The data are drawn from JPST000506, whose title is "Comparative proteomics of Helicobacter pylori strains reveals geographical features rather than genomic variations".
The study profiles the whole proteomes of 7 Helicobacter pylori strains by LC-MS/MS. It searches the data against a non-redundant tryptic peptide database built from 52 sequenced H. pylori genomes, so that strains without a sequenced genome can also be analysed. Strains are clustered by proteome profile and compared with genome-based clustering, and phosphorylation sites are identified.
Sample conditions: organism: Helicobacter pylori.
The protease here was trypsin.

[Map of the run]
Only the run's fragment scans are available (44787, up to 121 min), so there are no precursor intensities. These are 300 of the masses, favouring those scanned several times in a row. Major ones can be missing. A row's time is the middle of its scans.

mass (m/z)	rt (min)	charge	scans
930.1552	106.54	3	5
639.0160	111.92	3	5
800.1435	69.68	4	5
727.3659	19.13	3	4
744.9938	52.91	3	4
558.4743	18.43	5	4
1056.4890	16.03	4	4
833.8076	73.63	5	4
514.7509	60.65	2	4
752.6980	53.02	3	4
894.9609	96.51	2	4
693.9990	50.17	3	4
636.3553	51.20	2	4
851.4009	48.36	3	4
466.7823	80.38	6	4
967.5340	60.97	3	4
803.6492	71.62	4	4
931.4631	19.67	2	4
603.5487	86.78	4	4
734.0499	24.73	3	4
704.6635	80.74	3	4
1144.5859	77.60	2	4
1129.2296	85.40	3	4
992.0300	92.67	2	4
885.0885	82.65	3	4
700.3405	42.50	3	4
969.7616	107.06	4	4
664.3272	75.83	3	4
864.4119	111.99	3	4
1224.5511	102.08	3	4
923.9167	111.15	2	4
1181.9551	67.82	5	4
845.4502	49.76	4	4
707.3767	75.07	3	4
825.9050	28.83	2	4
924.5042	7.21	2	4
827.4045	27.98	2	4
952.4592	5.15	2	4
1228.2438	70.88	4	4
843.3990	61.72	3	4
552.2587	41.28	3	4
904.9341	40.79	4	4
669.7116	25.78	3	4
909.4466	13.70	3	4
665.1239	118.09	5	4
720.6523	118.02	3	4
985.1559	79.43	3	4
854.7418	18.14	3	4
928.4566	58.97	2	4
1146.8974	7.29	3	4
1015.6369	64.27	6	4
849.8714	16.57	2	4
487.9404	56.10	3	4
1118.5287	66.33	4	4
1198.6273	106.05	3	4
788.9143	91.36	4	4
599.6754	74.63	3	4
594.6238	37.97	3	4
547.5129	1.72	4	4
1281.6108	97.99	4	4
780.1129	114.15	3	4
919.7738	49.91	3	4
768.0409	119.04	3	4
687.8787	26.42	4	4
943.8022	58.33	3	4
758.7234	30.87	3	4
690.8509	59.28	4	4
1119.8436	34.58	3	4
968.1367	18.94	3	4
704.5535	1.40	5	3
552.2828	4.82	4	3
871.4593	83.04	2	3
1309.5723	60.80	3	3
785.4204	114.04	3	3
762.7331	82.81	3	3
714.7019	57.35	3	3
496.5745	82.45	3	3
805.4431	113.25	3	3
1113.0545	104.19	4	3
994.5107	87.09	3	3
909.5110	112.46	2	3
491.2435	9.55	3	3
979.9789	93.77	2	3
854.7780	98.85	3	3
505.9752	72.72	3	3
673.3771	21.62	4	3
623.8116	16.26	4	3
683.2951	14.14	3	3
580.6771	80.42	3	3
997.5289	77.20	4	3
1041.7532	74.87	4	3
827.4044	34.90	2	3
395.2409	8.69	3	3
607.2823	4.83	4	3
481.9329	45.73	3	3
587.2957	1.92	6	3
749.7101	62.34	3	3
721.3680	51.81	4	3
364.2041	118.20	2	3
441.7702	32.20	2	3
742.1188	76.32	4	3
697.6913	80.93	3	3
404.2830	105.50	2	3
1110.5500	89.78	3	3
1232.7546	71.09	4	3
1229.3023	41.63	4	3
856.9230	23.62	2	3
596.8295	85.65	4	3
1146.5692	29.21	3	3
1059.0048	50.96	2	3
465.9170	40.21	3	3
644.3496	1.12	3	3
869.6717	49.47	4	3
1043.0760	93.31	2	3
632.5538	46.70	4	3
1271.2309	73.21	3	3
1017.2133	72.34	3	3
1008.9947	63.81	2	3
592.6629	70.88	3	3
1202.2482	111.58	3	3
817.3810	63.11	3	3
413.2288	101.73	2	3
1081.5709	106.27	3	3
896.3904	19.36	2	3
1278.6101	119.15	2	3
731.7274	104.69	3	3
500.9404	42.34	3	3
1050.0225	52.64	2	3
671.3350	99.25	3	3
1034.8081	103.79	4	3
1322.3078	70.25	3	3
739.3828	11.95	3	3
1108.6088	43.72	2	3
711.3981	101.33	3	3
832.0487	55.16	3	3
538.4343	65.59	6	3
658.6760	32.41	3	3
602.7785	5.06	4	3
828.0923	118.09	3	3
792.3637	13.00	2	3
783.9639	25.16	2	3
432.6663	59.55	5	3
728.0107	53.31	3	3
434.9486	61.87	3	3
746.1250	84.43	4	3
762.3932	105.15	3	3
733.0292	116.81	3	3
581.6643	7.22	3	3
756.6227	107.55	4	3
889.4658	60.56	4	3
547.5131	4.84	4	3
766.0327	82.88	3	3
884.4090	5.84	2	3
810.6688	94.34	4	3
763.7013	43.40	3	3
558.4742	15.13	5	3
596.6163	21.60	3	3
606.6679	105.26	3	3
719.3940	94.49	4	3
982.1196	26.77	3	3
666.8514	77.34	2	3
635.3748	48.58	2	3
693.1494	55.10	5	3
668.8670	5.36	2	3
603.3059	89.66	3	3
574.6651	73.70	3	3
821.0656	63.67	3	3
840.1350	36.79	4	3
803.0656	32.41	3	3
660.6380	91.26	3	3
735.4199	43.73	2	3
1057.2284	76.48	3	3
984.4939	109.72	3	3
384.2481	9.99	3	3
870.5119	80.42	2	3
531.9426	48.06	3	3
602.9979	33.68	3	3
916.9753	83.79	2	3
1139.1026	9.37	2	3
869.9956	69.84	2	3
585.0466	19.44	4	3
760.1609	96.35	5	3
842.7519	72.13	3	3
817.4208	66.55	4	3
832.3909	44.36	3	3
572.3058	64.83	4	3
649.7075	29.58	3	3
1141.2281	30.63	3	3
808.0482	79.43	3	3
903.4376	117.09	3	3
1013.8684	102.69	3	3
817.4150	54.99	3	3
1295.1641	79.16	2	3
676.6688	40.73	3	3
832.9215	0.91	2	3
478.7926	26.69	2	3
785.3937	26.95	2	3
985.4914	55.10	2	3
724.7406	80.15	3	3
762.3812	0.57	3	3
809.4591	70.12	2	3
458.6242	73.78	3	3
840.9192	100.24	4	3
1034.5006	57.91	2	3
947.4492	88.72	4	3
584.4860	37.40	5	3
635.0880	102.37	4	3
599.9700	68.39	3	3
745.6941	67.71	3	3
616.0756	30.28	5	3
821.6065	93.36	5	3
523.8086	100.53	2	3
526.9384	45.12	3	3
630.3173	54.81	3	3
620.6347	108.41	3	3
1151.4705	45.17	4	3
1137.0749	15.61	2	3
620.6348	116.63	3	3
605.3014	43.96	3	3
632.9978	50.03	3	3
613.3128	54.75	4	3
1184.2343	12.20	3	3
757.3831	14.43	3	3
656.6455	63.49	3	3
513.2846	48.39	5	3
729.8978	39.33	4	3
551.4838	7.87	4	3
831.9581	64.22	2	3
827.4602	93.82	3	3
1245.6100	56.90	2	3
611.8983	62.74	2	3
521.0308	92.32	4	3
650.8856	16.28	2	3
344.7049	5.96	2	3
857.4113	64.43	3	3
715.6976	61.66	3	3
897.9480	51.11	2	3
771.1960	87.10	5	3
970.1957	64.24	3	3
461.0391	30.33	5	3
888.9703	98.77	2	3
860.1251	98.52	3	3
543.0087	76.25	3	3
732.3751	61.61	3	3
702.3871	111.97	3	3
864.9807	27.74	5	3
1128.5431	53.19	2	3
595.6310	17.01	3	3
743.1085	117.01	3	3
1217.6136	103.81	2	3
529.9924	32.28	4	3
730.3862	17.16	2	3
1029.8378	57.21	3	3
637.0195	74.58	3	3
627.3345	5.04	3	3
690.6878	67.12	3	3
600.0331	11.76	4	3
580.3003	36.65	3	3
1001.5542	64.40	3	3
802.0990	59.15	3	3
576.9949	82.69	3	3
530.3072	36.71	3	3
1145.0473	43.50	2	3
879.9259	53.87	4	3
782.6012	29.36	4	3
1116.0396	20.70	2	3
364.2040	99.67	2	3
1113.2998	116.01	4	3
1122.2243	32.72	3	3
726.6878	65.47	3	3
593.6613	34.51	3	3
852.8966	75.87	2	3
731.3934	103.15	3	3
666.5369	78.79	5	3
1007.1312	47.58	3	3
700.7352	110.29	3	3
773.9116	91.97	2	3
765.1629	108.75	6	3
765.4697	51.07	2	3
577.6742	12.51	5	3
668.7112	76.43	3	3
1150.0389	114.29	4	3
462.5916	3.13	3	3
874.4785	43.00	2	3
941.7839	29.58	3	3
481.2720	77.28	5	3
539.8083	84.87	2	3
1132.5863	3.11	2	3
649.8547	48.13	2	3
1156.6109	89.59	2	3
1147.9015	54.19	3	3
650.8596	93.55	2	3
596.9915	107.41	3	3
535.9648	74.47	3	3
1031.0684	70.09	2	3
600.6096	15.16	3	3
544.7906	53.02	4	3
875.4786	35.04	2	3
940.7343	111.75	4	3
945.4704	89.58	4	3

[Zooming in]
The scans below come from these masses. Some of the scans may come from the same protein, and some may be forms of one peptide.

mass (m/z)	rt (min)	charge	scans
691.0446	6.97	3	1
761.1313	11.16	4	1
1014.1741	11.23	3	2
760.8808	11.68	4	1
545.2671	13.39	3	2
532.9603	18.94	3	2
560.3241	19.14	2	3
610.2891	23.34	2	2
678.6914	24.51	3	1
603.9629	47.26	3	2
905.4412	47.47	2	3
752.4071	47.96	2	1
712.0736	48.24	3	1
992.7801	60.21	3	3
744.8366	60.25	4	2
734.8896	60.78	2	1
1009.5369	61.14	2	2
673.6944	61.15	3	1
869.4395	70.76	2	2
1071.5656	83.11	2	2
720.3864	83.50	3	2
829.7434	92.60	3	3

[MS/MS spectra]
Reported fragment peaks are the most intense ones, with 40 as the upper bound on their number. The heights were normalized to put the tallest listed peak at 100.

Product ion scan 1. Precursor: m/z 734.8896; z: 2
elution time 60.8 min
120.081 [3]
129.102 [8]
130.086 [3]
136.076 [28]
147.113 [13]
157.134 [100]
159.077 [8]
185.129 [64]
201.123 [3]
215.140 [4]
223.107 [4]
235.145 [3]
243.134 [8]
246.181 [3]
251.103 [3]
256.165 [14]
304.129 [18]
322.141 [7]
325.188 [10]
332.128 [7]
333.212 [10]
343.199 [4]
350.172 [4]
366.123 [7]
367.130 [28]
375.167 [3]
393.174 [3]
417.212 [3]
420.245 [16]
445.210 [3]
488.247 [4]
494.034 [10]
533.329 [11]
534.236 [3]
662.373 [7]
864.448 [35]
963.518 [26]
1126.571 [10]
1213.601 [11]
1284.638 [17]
Ions assigned:
* 129.102 = y1-18
* 130.086 = y1-17
* 136.076 = imm. Y
* 147.113 = y1
* 157.134 = a2
* 159.077 = internal AS
* 185.129 = b2
* 201.123 = internal IS
* 215.140 = internal EI-28
* 223.107 = internal SY-28
* 243.134 = internal EI
* 246.181 = y2
* 251.103 = internal SY
* 256.165 = b3
* 304.129 = internal ASY-18
* 322.141 = internal ASY
* 325.188 = b4-18
* 332.128 = internal MAE
* 333.212 = y3
* 343.199 = b4
* 350.172 = internal SYV
* 420.245 = y4
* 445.210 = internal MAEI
* 488.247 = b5-18
* 533.329 = y5
* 662.373 = y6
* 864.448 = y8
* 963.518 = y9
* 1126.571 = y10
* 1213.601 = y11
* 1284.638 = y12
Assignment: AIASYVMAEISSVK (confidence 50%); or AIASYVMAELSSVK (confidence 50%)
From: Cytochrome c oxidase subunit III (BB451_02585, A0AB73QH60)

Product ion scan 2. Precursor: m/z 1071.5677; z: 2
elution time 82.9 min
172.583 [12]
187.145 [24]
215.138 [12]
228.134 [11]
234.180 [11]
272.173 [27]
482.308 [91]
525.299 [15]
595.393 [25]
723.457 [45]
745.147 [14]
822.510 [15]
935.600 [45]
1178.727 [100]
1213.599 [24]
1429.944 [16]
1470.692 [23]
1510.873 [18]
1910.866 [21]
Ions assigned:
* 228.134 = internal NI
* 272.173 = y2
* 482.308 = y4
* 595.393 = y5
* 723.457 = y6
* 822.510 = y7
* 935.600 = y8
* 1178.727 = y11
Assignment: DYNTDQNISGVLVQLPLPR (confidence 90%)
From: a variant or close relative of Bifunctional protein FolD (folD, A0ABD6HI99)

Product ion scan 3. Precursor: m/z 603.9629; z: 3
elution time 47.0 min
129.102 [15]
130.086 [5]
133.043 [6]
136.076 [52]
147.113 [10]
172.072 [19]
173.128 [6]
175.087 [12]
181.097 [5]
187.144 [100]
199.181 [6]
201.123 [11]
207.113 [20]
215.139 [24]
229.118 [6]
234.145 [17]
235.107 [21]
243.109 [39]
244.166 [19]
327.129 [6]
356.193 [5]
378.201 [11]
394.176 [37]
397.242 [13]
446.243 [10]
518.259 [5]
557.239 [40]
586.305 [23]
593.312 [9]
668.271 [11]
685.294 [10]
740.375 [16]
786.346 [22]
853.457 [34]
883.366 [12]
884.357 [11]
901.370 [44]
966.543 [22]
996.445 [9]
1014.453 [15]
Ions assigned:
* 129.102 = y1-18
* 130.086 = y1-17
* 133.043 = imm. C(cam)
* 136.076 = imm. Y
* 147.113 = y1
* 173.128 = internal SL-28
* 187.144 = a2
* 201.123 = internal SL
* 207.113 = internal YA-28
* 215.139 = b2
* 229.118 = internal ID
* 234.145 = y2
* 235.107 = internal YA
* 378.201 = b3
* 394.176 = y3
* 557.239 = y4
* 668.271 = y5-17
* 685.294 = y5
* 786.346 = y6
* 883.366 = y7-18
* 901.370 = y7
* 996.445 = y8-18
* 1014.453 = y8
Assignment: TLYAFSLIDTQYC(cam)SK (confidence 99%)
From: Uncharacterized protein (F7218_05970, A0A7K1P129)

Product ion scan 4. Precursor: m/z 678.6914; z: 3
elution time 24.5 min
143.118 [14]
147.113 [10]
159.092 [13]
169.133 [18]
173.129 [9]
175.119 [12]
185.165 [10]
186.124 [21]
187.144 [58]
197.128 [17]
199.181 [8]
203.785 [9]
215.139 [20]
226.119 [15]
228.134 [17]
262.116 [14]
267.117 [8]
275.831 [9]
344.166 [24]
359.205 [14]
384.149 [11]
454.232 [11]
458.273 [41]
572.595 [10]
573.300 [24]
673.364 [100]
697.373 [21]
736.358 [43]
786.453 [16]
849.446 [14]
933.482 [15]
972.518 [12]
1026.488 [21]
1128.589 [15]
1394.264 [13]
Ions assigned:
* 175.119 = y1
* 187.144 = a2
* 197.128 = b2-18
* 215.139 = b2
* 344.166 = internal PVM(ox)
* 359.205 = y3
* 458.273 = y4
* 573.300 = y5
* 736.358 = y6
* 849.446 = y7
Assignment: TIAQSVEIPVM(ox)LYDVPSR (confidence 90%)
From: 4-hydroxy-tetrahydrodipicolinate synthase (dapA, O25657)

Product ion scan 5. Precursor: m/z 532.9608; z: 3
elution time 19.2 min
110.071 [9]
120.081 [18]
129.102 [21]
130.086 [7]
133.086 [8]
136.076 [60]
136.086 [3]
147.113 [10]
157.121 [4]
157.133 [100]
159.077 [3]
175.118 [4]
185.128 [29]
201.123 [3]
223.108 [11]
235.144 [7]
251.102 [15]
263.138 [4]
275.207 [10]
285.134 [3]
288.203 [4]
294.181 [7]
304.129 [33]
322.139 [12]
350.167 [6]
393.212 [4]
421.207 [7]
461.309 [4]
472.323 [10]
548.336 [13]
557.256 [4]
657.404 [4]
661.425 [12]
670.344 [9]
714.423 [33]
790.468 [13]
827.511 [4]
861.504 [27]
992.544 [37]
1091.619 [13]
Ions assigned:
* 129.102 = y1-18
* 130.086 = y1-17
* 136.076 = imm. Y
* 147.113 = y1
* 157.133 = a2
* 159.077 = internal AS
* 185.128 = b2
* 201.123 = internal IS
* 223.108 = internal SY-28
* 235.144 = internal YV-28
* 251.102 = internal SY
* 263.138 = internal YV
* 275.207 = y2
* 304.129 = internal ASY-18
* 322.139 = internal ASY
* 421.207 = internal ASYV
* 461.309 = y4
* 548.336 = y5
* 661.425 = y6
* 790.468 = y7
* 861.504 = y8
* 992.544 = y9
* 1091.619 = y10
Assignment: AIASYVMAEISSVKK (confidence 50%); or AIASYVMAELSSVKK (confidence 50%)
From: Cytochrome c oxidase subunit III (BB451_02585, A0AB73QH60)

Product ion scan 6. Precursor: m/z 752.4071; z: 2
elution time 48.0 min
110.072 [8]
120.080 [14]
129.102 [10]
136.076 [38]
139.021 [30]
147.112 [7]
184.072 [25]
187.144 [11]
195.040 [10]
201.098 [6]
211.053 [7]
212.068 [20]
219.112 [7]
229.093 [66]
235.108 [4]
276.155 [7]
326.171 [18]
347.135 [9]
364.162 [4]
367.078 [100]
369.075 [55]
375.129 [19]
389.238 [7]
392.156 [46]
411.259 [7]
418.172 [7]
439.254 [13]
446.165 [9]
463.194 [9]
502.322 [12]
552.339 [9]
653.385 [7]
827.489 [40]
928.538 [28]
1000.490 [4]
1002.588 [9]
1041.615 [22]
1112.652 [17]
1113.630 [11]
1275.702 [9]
Ions assigned:
* 129.102 = y1-18
* 136.076 = imm. Y
* 147.112 = y1
* 201.098 = a2
* 212.068 = b2-17
* 229.093 = b2
* 235.108 = internal YA
* 276.155 = y2
* 326.171 = internal PLD
* 364.162 = a3
* 375.129 = b3-17
* 389.238 = y3
* 392.156 = b3
* 439.254 = internal PLDL
* 446.165 = b4-17
* 463.194 = b4
* 502.322 = y4
* 552.339 = internal PLDLI
* 827.489 = y7
* 928.538 = y8
* 1041.615 = y9
* 1112.652 = y10
* 1275.702 = y11
Assignment: NNYALTPLDLIEK (confidence 99%)
From: NAD(P)H-hydrate epimerase (nnrE, A0A7K1NZ85)

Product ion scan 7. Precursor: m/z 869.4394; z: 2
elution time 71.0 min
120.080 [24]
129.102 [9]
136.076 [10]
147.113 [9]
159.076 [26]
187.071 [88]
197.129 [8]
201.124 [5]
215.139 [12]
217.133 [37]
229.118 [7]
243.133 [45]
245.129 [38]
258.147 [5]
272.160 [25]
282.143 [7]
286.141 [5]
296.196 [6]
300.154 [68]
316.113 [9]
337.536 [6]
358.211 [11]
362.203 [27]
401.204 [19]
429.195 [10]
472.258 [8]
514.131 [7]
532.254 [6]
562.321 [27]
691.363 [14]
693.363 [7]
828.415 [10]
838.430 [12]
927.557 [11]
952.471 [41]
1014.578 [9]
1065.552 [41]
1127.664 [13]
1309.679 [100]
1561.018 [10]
Ions assigned:
* 120.080 = imm. F
* 129.102 = y1-18
* 147.113 = y1
* 159.076 = a2
* 187.071 = b2
* 201.124 = internal SL
* 215.139 = internal EL-28
* 217.133 = internal PF-28
* 243.133 = internal EL
* 245.129 = internal PF
* 258.147 = y2-17
* 272.160 = a3
* 282.143 = b3-18
* 300.154 = b3
* 358.211 = internal PFL
* 362.203 = y3
* 401.204 = a4
* 429.195 = b4
* 472.258 = internal PFLN
* 562.321 = y5
* 691.363 = y6
* 838.430 = y7
* 952.471 = y8
* 1065.552 = y9
* 1309.679 = y11
Assignment: GELEPFLNFESLSQK (confidence 99%)
From: NAD(P)H-hydrate epimerase (nnrE, A0A7K1NZ85)

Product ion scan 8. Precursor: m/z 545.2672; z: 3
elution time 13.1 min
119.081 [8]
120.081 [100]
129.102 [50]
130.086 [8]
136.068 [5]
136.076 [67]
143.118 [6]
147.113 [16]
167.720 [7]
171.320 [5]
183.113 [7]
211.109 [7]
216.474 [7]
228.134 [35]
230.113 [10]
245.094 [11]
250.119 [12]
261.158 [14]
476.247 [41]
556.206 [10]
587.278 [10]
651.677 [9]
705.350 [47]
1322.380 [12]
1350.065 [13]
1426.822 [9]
Ions assigned:
* 120.081 = imm. F
* 129.102 = y1-18
* 130.086 = y1-17
* 136.076 = imm. Y
* 147.113 = y1
* 211.109 = b2-17
* 228.134 = b2
* 230.113 = y4-17^2+
* 261.158 = y2
* 476.247 = y4
* 556.206 = internal NYYD
* 587.278 = y5-17
* 705.350 = y6
Assignment: INYYDFLTQTNNK (confidence 90%)
From: Serine/threonine-protein kinase CtkA (ctkA, Q9ZKJ5)

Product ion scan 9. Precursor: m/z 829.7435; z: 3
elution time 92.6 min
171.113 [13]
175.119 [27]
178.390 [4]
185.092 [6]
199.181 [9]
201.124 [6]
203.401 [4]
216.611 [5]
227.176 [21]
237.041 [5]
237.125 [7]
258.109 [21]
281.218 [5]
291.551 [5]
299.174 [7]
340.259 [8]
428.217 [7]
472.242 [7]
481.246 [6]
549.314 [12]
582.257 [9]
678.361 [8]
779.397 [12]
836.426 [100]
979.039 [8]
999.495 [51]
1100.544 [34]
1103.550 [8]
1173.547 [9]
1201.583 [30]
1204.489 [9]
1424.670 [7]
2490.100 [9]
Ions assigned:
* 171.113 = b2
* 175.119 = y1
* 258.109 = internal QE
* 299.174 = b3
* 428.217 = b4
* 549.314 = y4
* 678.361 = y5
* 779.397 = y6
* 836.426 = y7
* 999.495 = y8
* 1100.544 = y9
* 1173.547 = b11
* 1201.583 = y10
Assignment: GLQENQVFAADLTTYGTENFLR (confidence 99%)
From: Cytochrome c oxidase subunit III (BB451_02585, A0AB73QH60)

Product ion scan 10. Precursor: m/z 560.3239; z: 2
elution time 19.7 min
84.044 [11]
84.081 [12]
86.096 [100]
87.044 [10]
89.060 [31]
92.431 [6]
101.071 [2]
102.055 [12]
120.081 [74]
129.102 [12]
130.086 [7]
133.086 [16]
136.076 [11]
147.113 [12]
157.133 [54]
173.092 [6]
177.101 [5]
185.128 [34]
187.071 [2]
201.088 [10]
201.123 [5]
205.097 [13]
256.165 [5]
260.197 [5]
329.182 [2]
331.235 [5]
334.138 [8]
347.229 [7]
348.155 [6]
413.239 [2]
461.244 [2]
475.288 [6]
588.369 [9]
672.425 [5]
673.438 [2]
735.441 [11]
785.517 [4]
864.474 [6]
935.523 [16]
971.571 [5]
Ions assigned:
* 84.044 = imm. E-18
* 84.081 = imm. K-17
* 86.096 = imm. L/I
* 101.071 = imm. Q
* 102.055 = imm. E
* 120.081 = imm. F
* 129.102 = y1-18
* 130.086 = y1-17
* 147.113 = y1
* 157.133 = a2
* 173.092 = internal AE-28
* 185.128 = b2
* 201.088 = internal AE
* 201.123 = internal SL
* 256.165 = b3
* 260.197 = y2
* 329.182 = internal IQS
* 347.229 = y3
* 348.155 = internal AEF
* 475.288 = y4
* 588.369 = y5
* 735.441 = y6
* 864.474 = y7
* 935.523 = y8
Assignment: ALAEFIQSLK (confidence 99%)
From: Cytochrome c oxidase subunit III (BB451_02585, A0AB73QH60)

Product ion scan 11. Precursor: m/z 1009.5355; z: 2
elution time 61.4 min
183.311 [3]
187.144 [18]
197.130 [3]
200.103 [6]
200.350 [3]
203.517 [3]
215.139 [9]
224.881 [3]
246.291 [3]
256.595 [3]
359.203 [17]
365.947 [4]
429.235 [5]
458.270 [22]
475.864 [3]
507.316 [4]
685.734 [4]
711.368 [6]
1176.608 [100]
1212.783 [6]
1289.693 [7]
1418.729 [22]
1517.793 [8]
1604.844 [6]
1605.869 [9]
Against scan 4, this peptide measures about 16.00 Da lighter. Shared peaks include that scan's b2, y3 and y4.
Ions assigned:
* 187.144 = a2
* 197.130 = b2-18
* 200.103 = internal AQ
* 215.139 = b2
* 359.203 = y3
* 429.235 = internal SVEI
* 458.270 = y4
* 711.368 = b7-18
* 1176.608 = y10
* 1289.693 = y11
* 1418.729 = y12
* 1517.793 = y13
* 1604.844 = y14
Assignment: TIAQSVEIPVMLYDVPSR (confidence 90%)
From: 4-hydroxy-tetrahydrodipicolinate synthase (dapA, O25657)

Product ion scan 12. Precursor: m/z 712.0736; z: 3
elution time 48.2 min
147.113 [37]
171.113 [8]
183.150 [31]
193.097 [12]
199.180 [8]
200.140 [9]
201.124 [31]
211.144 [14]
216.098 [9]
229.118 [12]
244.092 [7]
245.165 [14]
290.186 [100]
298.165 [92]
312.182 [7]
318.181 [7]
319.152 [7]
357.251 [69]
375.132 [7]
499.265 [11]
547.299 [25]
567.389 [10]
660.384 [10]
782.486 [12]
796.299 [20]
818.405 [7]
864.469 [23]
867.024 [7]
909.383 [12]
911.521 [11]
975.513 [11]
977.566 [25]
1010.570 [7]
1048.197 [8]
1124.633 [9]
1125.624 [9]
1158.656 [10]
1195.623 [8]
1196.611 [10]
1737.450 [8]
Ions assigned:
* 147.113 = y1
* 171.113 = b1
* 183.150 = internal PL-28
* 201.124 = internal VE-28
* 211.144 = internal PL
* 216.098 = internal TN
* 229.118 = internal VE
* 290.186 = a2
* 318.181 = b2
* 357.251 = y3
* 547.299 = internal PLHQA
* 567.389 = y5
* 660.384 = internal PLHQAL
* 782.486 = y7
* 864.469 = b7
* 911.521 = y8
* 977.566 = b8
* 1124.633 = b9
Assignment: (cam)-LFPLHQALFVETNPIPIK (confidence 85%)
From: a variant or close relative of 4-hydroxy-tetrahydrodipicolinate synthase (dapA, O25657)

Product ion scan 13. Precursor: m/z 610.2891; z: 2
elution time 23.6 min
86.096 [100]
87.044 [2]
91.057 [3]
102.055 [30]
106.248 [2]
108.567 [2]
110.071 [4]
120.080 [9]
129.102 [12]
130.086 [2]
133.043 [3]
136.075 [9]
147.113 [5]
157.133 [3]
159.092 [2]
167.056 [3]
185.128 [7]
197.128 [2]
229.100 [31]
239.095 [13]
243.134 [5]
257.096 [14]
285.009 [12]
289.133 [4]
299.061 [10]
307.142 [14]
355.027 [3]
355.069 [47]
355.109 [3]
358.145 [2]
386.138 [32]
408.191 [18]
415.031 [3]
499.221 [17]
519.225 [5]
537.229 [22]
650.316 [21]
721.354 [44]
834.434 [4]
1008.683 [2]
Ions assigned:
* 86.096 = imm. L/I
* 102.055 = imm. E
* 129.102 = y1-18
* 130.086 = y1-17
* 133.043 = imm. C(cam)
* 147.113 = y1
* 157.133 = internal IA-28
* 185.128 = internal IA
* 229.100 = a2
* 243.134 = internal IE
* 257.096 = b2
* 289.133 = y2-18
* 307.142 = y2
* 358.145 = a3
* 386.138 = b3
* 408.191 = y3
* 499.221 = b4
* 519.225 = y4-18
* 537.229 = y4
* 650.316 = y5
* 721.354 = y6
* 834.434 = y7
Assignment: C(pyrocam)IEIAIETC(cam)K (confidence 75%)
From: 4-hydroxy-tetrahydrodipicolinate synthase (dapA, O25657), if the peptide is right

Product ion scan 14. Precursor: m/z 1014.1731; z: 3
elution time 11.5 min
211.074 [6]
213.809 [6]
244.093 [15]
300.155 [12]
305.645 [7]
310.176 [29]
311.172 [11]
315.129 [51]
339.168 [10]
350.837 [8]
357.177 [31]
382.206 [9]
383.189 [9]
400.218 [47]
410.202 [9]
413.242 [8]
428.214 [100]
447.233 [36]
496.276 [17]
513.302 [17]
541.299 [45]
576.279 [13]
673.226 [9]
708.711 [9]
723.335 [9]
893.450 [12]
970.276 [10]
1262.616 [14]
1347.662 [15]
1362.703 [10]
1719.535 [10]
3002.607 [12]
Ions assigned:
* 244.093 = internal GAD
* 300.155 = internal DAI
* 310.176 = y2
* 315.129 = internal GADA
* 339.168 = b4-18
* 357.177 = b4
* 400.218 = a5
* 410.202 = b5-18
* 413.242 = internal DAIL
* 428.214 = b5
* 447.233 = y3
* 513.302 = a6
* 541.299 = b6
* 576.279 = y4
* 723.335 = y5
* 893.450 = y7
* 1347.662 = y11
Assignment: IGADAILC(cam)VSPYYNRPTQQGLFEHYK (confidence 90%)
From: 4-hydroxy-tetrahydrodipicolinate synthase (dapA, O25657)

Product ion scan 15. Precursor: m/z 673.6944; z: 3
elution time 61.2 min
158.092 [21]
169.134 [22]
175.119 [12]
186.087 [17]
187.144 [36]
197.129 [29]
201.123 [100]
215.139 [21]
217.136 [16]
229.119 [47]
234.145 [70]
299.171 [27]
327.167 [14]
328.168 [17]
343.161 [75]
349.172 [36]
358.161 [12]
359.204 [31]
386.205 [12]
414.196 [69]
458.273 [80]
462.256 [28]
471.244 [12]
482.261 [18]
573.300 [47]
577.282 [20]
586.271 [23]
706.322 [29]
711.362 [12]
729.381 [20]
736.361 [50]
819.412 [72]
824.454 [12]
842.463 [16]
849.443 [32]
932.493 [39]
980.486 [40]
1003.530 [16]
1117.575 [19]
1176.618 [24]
Ions assigned:
* 158.092 = y1-17
* 175.119 = y1
* 187.144 = a2
* 197.129 = b2-18
* 215.139 = b2
* 328.168 = internal PVM
* 359.204 = y3
* 386.205 = internal AQSV
* 458.273 = y4
* 573.300 = y5
* 711.362 = b7-18
* 729.381 = b7
* 736.361 = y6
* 824.454 = b8-18
* 842.463 = b8
* 849.443 = y7
* 980.486 = y8
* 1176.618 = y10
Assignment: TIAQSVEIPVMLYDVPSR isolated at M+1 (confidence 99%)
From: 4-hydroxy-tetrahydrodipicolinate synthase (dapA, O25657)

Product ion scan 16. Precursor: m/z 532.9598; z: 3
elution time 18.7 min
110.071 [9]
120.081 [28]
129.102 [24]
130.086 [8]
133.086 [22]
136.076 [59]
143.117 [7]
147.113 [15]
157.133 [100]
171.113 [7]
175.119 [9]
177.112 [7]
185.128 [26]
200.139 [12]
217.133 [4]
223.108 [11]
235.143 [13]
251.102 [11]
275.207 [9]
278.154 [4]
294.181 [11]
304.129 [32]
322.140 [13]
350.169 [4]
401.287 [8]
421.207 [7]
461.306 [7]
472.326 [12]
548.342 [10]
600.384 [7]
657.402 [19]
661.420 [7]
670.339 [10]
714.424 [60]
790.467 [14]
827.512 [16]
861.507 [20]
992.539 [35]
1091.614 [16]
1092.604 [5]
Ions assigned:
* 129.102 = y1-18
* 130.086 = y1-17
* 136.076 = imm. Y
* 147.113 = y1
* 157.133 = a2
* 185.128 = b2
* 223.108 = internal SY-28
* 251.102 = internal SY
* 275.207 = y2
* 304.129 = internal ASY-18
* 322.140 = internal ASY
* 350.169 = internal SYV
* 421.207 = internal ASYV
* 461.306 = y4
* 548.342 = y5
* 661.420 = y6
* 790.467 = y7
* 861.507 = y8
* 992.539 = y9
* 1091.614 = y10
Assignment: AIASYVMAEISSVKK (confidence 50%); or AIASYVMAELSSVKK (confidence 50%)
From: Cytochrome c oxidase subunit III (BB451_02585, A0AB73QH60)

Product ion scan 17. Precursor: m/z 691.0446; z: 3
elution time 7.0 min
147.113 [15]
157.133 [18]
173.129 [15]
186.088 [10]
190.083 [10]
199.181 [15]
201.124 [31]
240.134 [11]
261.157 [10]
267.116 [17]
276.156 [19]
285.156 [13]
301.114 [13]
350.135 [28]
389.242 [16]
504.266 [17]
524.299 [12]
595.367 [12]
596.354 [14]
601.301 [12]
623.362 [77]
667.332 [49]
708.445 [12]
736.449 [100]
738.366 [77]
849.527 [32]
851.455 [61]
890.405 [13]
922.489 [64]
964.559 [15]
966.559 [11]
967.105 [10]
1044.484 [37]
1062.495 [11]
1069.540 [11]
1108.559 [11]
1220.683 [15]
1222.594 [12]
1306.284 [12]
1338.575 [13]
Ions assigned:
* 147.113 = y1
* 186.088 = internal GQ
* 276.156 = y2
* 301.114 = internal DGQ
* 350.135 = internal AYD
* 389.242 = y3
* 504.266 = y4
* 524.299 = b5
* 595.367 = a6
* 623.362 = b6
* 667.332 = y5
* 736.449 = b7
* 738.366 = y6
* 849.527 = b8
* 851.455 = y7
* 922.489 = y8
* 964.559 = b9
* 1220.683 = b12
* 1222.594 = y11
Assignment: PNRGVVLLDGQALAYDIEK (confidence 99%)
From: Bifunctional protein FolD (folD, A0ABD6HI99)

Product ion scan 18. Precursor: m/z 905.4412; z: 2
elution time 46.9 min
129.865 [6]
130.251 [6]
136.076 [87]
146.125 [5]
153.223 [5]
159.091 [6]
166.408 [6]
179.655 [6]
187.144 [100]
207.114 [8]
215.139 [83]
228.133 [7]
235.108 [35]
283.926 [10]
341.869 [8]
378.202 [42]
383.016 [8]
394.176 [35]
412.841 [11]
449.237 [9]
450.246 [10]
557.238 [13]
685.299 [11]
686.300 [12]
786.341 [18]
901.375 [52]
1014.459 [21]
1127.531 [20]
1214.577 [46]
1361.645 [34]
Same neutral mass as scan 3, in a different charge state and at about the same time. Recurring here: scan 3's b2, b3, y3, y4, y5, y6, y7 and y8.
Ions assigned:
* 136.076 = imm. Y
* 187.144 = a2
* 207.114 = internal YA-28
* 215.139 = b2
* 235.108 = internal YA
* 378.202 = b3
* 394.176 = y3
* 449.237 = b4
* 557.238 = y4
* 685.299 = y5
* 786.341 = y6
* 901.375 = y7
* 1014.459 = y8
* 1127.531 = y9
* 1214.577 = y10
* 1361.645 = y11
Assignment: TLYAFSLIDTQYC(cam)SK (confidence 99%)
From: Uncharacterized protein (F7218_05970, A0A7K1P129)

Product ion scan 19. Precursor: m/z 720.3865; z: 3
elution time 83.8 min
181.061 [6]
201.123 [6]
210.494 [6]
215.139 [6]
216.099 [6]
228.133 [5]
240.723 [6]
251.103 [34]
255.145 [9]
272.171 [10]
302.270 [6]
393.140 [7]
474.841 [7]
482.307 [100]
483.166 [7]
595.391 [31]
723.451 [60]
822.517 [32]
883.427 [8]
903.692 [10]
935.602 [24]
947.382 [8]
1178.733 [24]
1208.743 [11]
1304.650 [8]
Ions assigned:
* 201.123 = internal IS
* 216.099 = internal NT
* 228.133 = internal NI
* 251.103 = a2
* 255.145 = y2-17
* 272.171 = y2
* 393.140 = b3
* 482.307 = y4
* 595.391 = y5
* 723.451 = y6
* 822.517 = y7
* 935.602 = y8
Assignment: DYNTDQNISGILVQLPLPR isolated at M+3 (confidence 90%)
From: Bifunctional protein FolD (folD, A0ABD6HI99)

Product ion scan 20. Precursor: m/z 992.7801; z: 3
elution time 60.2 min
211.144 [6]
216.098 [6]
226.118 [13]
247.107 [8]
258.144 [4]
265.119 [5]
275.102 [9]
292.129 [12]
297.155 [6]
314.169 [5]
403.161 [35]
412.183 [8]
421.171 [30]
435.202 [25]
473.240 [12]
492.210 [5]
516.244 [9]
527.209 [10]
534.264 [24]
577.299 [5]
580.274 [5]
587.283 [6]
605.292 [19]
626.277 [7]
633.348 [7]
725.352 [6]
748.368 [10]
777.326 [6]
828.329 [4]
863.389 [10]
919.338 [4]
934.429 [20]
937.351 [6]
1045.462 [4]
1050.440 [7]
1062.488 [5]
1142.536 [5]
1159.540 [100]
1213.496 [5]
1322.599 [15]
Ions assigned:
* 211.144 = internal PI
* 226.118 = internal PQ
* 258.144 = y2-17
* 265.119 = a2
* 275.102 = b2-18
* 292.129 = internal YQ
* 297.155 = internal PQA
* 314.169 = internal DVV
* 403.161 = b3-18
* 412.183 = internal PQAD
* 421.171 = b3
* 435.202 = y3
* 473.240 = internal PIFD
* 516.244 = b4-18
* 527.209 = internal PQADD
* 577.299 = a5
* 580.274 = y10^2+
* 587.283 = b5-18
* 605.292 = b5
* 626.277 = internal PQADDV
* 748.368 = y6
* 863.389 = y7
* 934.429 = y8
* 1045.462 = y9-17
* 1062.488 = y9
* 1159.540 = y10
* 1322.599 = y11
Assignment: EYQIAPIFDC(cam)GSC(cam)LYPQADDVVC(cam)QK (confidence 90%)
From: Serine/threonine-protein kinase CtkA (ctkA, Q9ZKJ5)

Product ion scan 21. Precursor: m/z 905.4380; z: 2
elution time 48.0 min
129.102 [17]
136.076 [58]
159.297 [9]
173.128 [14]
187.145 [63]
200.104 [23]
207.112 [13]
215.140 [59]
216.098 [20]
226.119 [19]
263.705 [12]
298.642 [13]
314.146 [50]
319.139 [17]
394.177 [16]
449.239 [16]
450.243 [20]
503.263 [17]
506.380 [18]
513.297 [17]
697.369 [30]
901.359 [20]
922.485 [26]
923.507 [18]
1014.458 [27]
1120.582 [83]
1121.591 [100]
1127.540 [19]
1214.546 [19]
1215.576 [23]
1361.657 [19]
The same neutral mass as scan 3, at another charge. The peaks in common include that scan's b2, y3 and y8.
Ions assigned:
* 129.102 = y1-18
* 136.076 = imm. Y
* 187.145 = a2
* 215.140 = b2
* 394.177 = y3
* 449.239 = b4
* 1014.458 = y8
* 1127.540 = y9
* 1361.657 = y11
Assignment: TLYAFSLIDTQYC(cam)SK (confidence 90%)
From: Uncharacterized protein (F7218_05970, A0A7K1P129)

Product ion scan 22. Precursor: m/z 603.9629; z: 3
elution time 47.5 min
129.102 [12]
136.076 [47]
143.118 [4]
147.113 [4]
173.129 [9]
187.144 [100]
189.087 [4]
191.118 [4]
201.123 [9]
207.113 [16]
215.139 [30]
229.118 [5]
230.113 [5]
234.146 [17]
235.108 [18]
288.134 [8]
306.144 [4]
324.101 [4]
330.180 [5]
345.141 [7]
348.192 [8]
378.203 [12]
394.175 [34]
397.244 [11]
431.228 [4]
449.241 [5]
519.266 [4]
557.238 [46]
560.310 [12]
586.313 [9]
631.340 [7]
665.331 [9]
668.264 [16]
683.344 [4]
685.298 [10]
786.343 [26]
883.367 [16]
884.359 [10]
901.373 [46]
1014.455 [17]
Same precursor as scan 3. The peaks in common include scan 3's y1, y2, y3, y4, y5, y6, y7 and y8.
Ions assigned:
* 129.102 = y1-18
* 136.076 = imm. Y
* 147.113 = y1
* 173.129 = internal SL-28
* 187.144 = a2
* 201.123 = internal SL
* 207.113 = internal YA-28
* 215.139 = b2
* 229.118 = internal ID
* 230.113 = internal TQ
* 234.146 = y2
* 235.108 = internal YA
* 288.134 = internal AFS-18
* 306.144 = internal AFS
* 324.101 = internal YC(cam)
* 345.141 = internal DTQ
* 348.192 = internal LYA
* 378.203 = b3
* 394.175 = y3
* 431.228 = b4-18
* 449.241 = b4
* 557.238 = y4
* 665.331 = b6-18
* 668.264 = y5-17
* 683.344 = b6
* 685.298 = y5
* 786.343 = y6
* 883.367 = y7-18
* 901.373 = y7
* 1014.455 = y8
Assignment: TLYAFSLIDTQYC(cam)SK (confidence 99%)
From: Uncharacterized protein (F7218_05970, A0A7K1P129)

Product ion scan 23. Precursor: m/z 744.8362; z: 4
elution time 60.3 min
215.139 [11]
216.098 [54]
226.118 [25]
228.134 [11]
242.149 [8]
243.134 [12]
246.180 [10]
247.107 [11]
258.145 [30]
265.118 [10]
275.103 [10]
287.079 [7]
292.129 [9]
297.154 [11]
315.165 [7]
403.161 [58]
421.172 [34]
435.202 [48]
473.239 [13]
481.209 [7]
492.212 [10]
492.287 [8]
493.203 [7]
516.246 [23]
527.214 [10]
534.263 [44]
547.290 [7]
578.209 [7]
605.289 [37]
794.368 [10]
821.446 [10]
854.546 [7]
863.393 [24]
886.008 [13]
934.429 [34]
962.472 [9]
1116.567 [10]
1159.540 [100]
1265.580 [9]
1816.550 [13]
The same neutral mass as scan 20, in a different charge state and at about the same time. Recurring here: that scan's b3, b5, y3, y7, y8 and y10.
Ions assigned:
* 226.118 = internal PQ
* 242.149 = internal QI
* 258.145 = y2-17
* 265.118 = a2
* 275.103 = b2-18
* 292.129 = internal YQ
* 297.154 = internal PQA
* 403.161 = b3-18
* 421.172 = b3
* 435.202 = y3
* 473.239 = internal PIFD
* 516.246 = b4-18
* 527.214 = internal PQADD
* 534.263 = b4
* 605.289 = b5
* 863.393 = y7
* 934.429 = y8
* 1159.540 = y10
Assignment: EYQIAPIFDC(cam)GSC(cam)LYPQADDVVC(cam)QK (confidence 90%)
From: Serine/threonine-protein kinase CtkA (ctkA, Q9ZKJ5)

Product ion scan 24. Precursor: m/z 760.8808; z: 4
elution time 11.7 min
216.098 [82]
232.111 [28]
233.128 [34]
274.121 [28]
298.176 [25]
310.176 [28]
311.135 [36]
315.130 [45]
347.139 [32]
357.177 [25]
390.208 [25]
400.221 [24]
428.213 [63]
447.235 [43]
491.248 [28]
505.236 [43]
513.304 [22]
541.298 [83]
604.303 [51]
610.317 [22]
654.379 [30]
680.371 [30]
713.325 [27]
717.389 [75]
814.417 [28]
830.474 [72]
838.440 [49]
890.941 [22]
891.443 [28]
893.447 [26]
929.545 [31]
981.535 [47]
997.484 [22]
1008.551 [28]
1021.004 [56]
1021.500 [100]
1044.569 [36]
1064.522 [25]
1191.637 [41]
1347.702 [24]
The same neutral mass as scan 14, in a different charge state and at about the same time. Recurring here: scan 14's b4, b5, b6, y2, y3 and y7.
Ions assigned:
* 310.176 = y2
* 315.130 = internal GADA
* 347.139 = internal C(cam)VS
* 357.177 = b4
* 400.221 = a5
* 428.213 = b5
* 447.235 = y3
* 513.304 = a6
* 541.298 = b6
* 654.379 = b7
* 814.417 = b8
* 890.941 = y14^2+
* 891.443 = y14^2+ isotope
* 893.447 = y7
* 1021.004 = y16^2+
* 1021.500 = y8
* 1064.522 = y17^2+
Assignment: IGADAILC(cam)VSPYYNRPTQQGLFEHYK (confidence 90%)
From: 4-hydroxy-tetrahydrodipicolinate synthase (dapA, O25657)

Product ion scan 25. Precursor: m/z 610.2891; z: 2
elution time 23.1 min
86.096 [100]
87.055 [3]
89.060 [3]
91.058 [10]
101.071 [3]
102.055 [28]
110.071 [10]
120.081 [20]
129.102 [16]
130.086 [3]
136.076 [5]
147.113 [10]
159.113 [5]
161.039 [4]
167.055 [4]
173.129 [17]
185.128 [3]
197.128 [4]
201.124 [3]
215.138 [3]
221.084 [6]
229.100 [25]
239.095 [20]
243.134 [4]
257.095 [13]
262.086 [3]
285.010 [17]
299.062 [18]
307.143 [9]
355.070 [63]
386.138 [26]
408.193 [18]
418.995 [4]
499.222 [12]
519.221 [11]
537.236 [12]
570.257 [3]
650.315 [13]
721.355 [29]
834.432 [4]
Ions assigned:
* 86.096 = imm. L/I
* 102.055 = imm. E
* 129.102 = y1-18
* 130.086 = y1-17
* 147.113 = y1
* 185.128 = internal IA
* 215.138 = internal IE-28
* 229.100 = a2
* 243.134 = internal IE
* 257.095 = b2
* 262.086 = internal TC(cam)
* 307.143 = y2
* 386.138 = b3
* 408.193 = y3
* 499.222 = b4
* 519.221 = y4-18
* 537.236 = y4
* 570.257 = b5
* 650.315 = y5
* 721.355 = y6
* 834.432 = y7
Assignment: C(pyrocam)IEIAIETC(cam)K (confidence 75%)
From: 4-hydroxy-tetrahydrodipicolinate synthase (dapA, O25657), if the peptide is right

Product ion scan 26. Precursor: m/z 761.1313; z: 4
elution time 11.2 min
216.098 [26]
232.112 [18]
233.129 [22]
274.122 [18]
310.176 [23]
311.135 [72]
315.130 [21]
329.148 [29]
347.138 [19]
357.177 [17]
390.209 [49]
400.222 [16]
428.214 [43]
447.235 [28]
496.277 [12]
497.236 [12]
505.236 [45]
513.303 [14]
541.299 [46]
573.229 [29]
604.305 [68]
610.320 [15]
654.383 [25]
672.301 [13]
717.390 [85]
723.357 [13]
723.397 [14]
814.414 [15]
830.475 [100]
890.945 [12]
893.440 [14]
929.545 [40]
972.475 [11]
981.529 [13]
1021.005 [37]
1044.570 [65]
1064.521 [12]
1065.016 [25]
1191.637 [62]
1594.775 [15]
Ions assigned:
* 310.176 = y2
* 315.130 = internal GADA
* 347.138 = internal C(cam)VS
* 357.177 = b4
* 400.222 = a5
* 428.214 = b5
* 447.235 = y3
* 513.303 = a6
* 541.299 = b6
* 654.383 = b7
* 814.414 = b8
* 890.945 = y14^2+
* 972.475 = y15^2+
* 1021.005 = y16^2+
* 1064.521 = y17^2+
* 1065.016 = y17^2+ isotope
Assignment: IGADAILC(cam)VSPYYNRPTQQGLFEHYK isolated at M+1 (confidence 99%)
From: 4-hydroxy-tetrahydrodipicolinate synthase (dapA, O25657)

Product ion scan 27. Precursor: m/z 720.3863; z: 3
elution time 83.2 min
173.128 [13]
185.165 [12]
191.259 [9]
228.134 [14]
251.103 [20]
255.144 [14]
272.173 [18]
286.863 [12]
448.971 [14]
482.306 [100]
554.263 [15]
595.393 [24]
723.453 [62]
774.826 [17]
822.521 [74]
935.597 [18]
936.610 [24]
Ions assigned:
* 228.134 = internal NI
* 251.103 = a2
* 255.144 = y2-17
* 272.173 = y2
* 482.306 = y4
* 595.393 = y5
* 723.453 = y6
* 822.521 = y7
* 935.597 = y8
Assignment: DYNTDQNISGILVQLPLPR isolated at M+3 (confidence 90%)
From: Bifunctional protein FolD (folD, A0ABD6HI99)

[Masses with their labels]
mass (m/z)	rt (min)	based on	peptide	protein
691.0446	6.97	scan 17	PNRGVVLLDGQALAYDIEK	folD
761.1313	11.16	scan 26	IGADAILC(cam)VSPYYNRPTQQGLFEHYK isolated at M+1	dapA
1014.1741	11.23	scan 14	IGADAILC(cam)VSPYYNRPTQQGLFEHYK	dapA
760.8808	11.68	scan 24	IGADAILC(cam)VSPYYNRPTQQGLFEHYK	dapA
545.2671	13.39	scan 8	INYYDFLTQTNNK	ctkA
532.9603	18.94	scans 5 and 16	AIASYVMAEISSVKK (I or L uncertain)	Cytochrome c oxidase subunit III (A0AB73QH60)
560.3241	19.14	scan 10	ALAEFIQSLK	Cytochrome c oxidase subunit III (A0AB73QH60)
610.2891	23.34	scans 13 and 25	C(pyrocam)IEIAIETC(cam)K (uncertain)	dapA, if the peptide is right
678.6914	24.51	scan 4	TIAQSVEIPVM(ox)LYDVPSR	dapA
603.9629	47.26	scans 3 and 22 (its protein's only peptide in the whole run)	TLYAFSLIDTQYC(cam)SK	Uncharacterized protein (A0A7K1P129) (rests on one peptide)
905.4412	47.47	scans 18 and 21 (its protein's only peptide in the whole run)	TLYAFSLIDTQYC(cam)SK	Uncharacterized protein (A0A7K1P129) (rests on one peptide)
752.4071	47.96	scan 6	NNYALTPLDLIEK	nnrE
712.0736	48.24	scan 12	(cam)-LFPLHQALFVETNPIPIK	a variant or close relative of dapA
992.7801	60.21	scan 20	EYQIAPIFDC(cam)GSC(cam)LYPQADDVVC(cam)QK	ctkA
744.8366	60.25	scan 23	EYQIAPIFDC(cam)GSC(cam)LYPQADDVVC(cam)QK	ctkA
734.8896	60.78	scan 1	AIASYVMAEISSVK (I or L uncertain)	Cytochrome c oxidase subunit III (A0AB73QH60)
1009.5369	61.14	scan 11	TIAQSVEIPVMLYDVPSR	dapA
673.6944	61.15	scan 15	TIAQSVEIPVMLYDVPSR isolated at M+1	dapA
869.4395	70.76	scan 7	GELEPFLNFESLSQK	nnrE
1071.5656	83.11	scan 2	DYNTDQNISGVLVQLPLPR	a variant or close relative of folD
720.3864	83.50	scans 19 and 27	DYNTDQNISGILVQLPLPR isolated at M+3	folD
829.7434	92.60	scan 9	GLQENQVFAADLTTYGTENFLR	Cytochrome c oxidase subunit III (A0AB73QH60)

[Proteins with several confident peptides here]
- Scans 1, 5, 9, 10 and 16: 4 peptides of Cytochrome c oxidase subunit III (BB451_02585, A0AB73QH60). These scans cover residues 186-200, 229-250 and 279-288 of its 292 residues.
- Scans 2, 17, 19 and 27: 3 peptides of Bifunctional protein FolD (folD, A0ABD6HI99) or of its close relatives.
- Scans 4, 11, 12, 14, 15, 24 and 26: 3 peptides of 4-hydroxy-tetrahydrodipicolinate synthase (dapA, O25657) or of its close relatives. Scans 13 and 25 may belong here too.
- Scans 6 and 7: 2 peptides of NAD(P)H-hydrate epimerase (nnrE, A0A7K1NZ85). These scans cover residues 127-141 and 448-460 of its 464 residues.
- Scans 8, 20 and 23: 2 peptides of Serine/threonine-protein kinase CtkA (ctkA, Q9ZKJ5). These scans cover residues 171-195 and 223-235 of its 325 residues.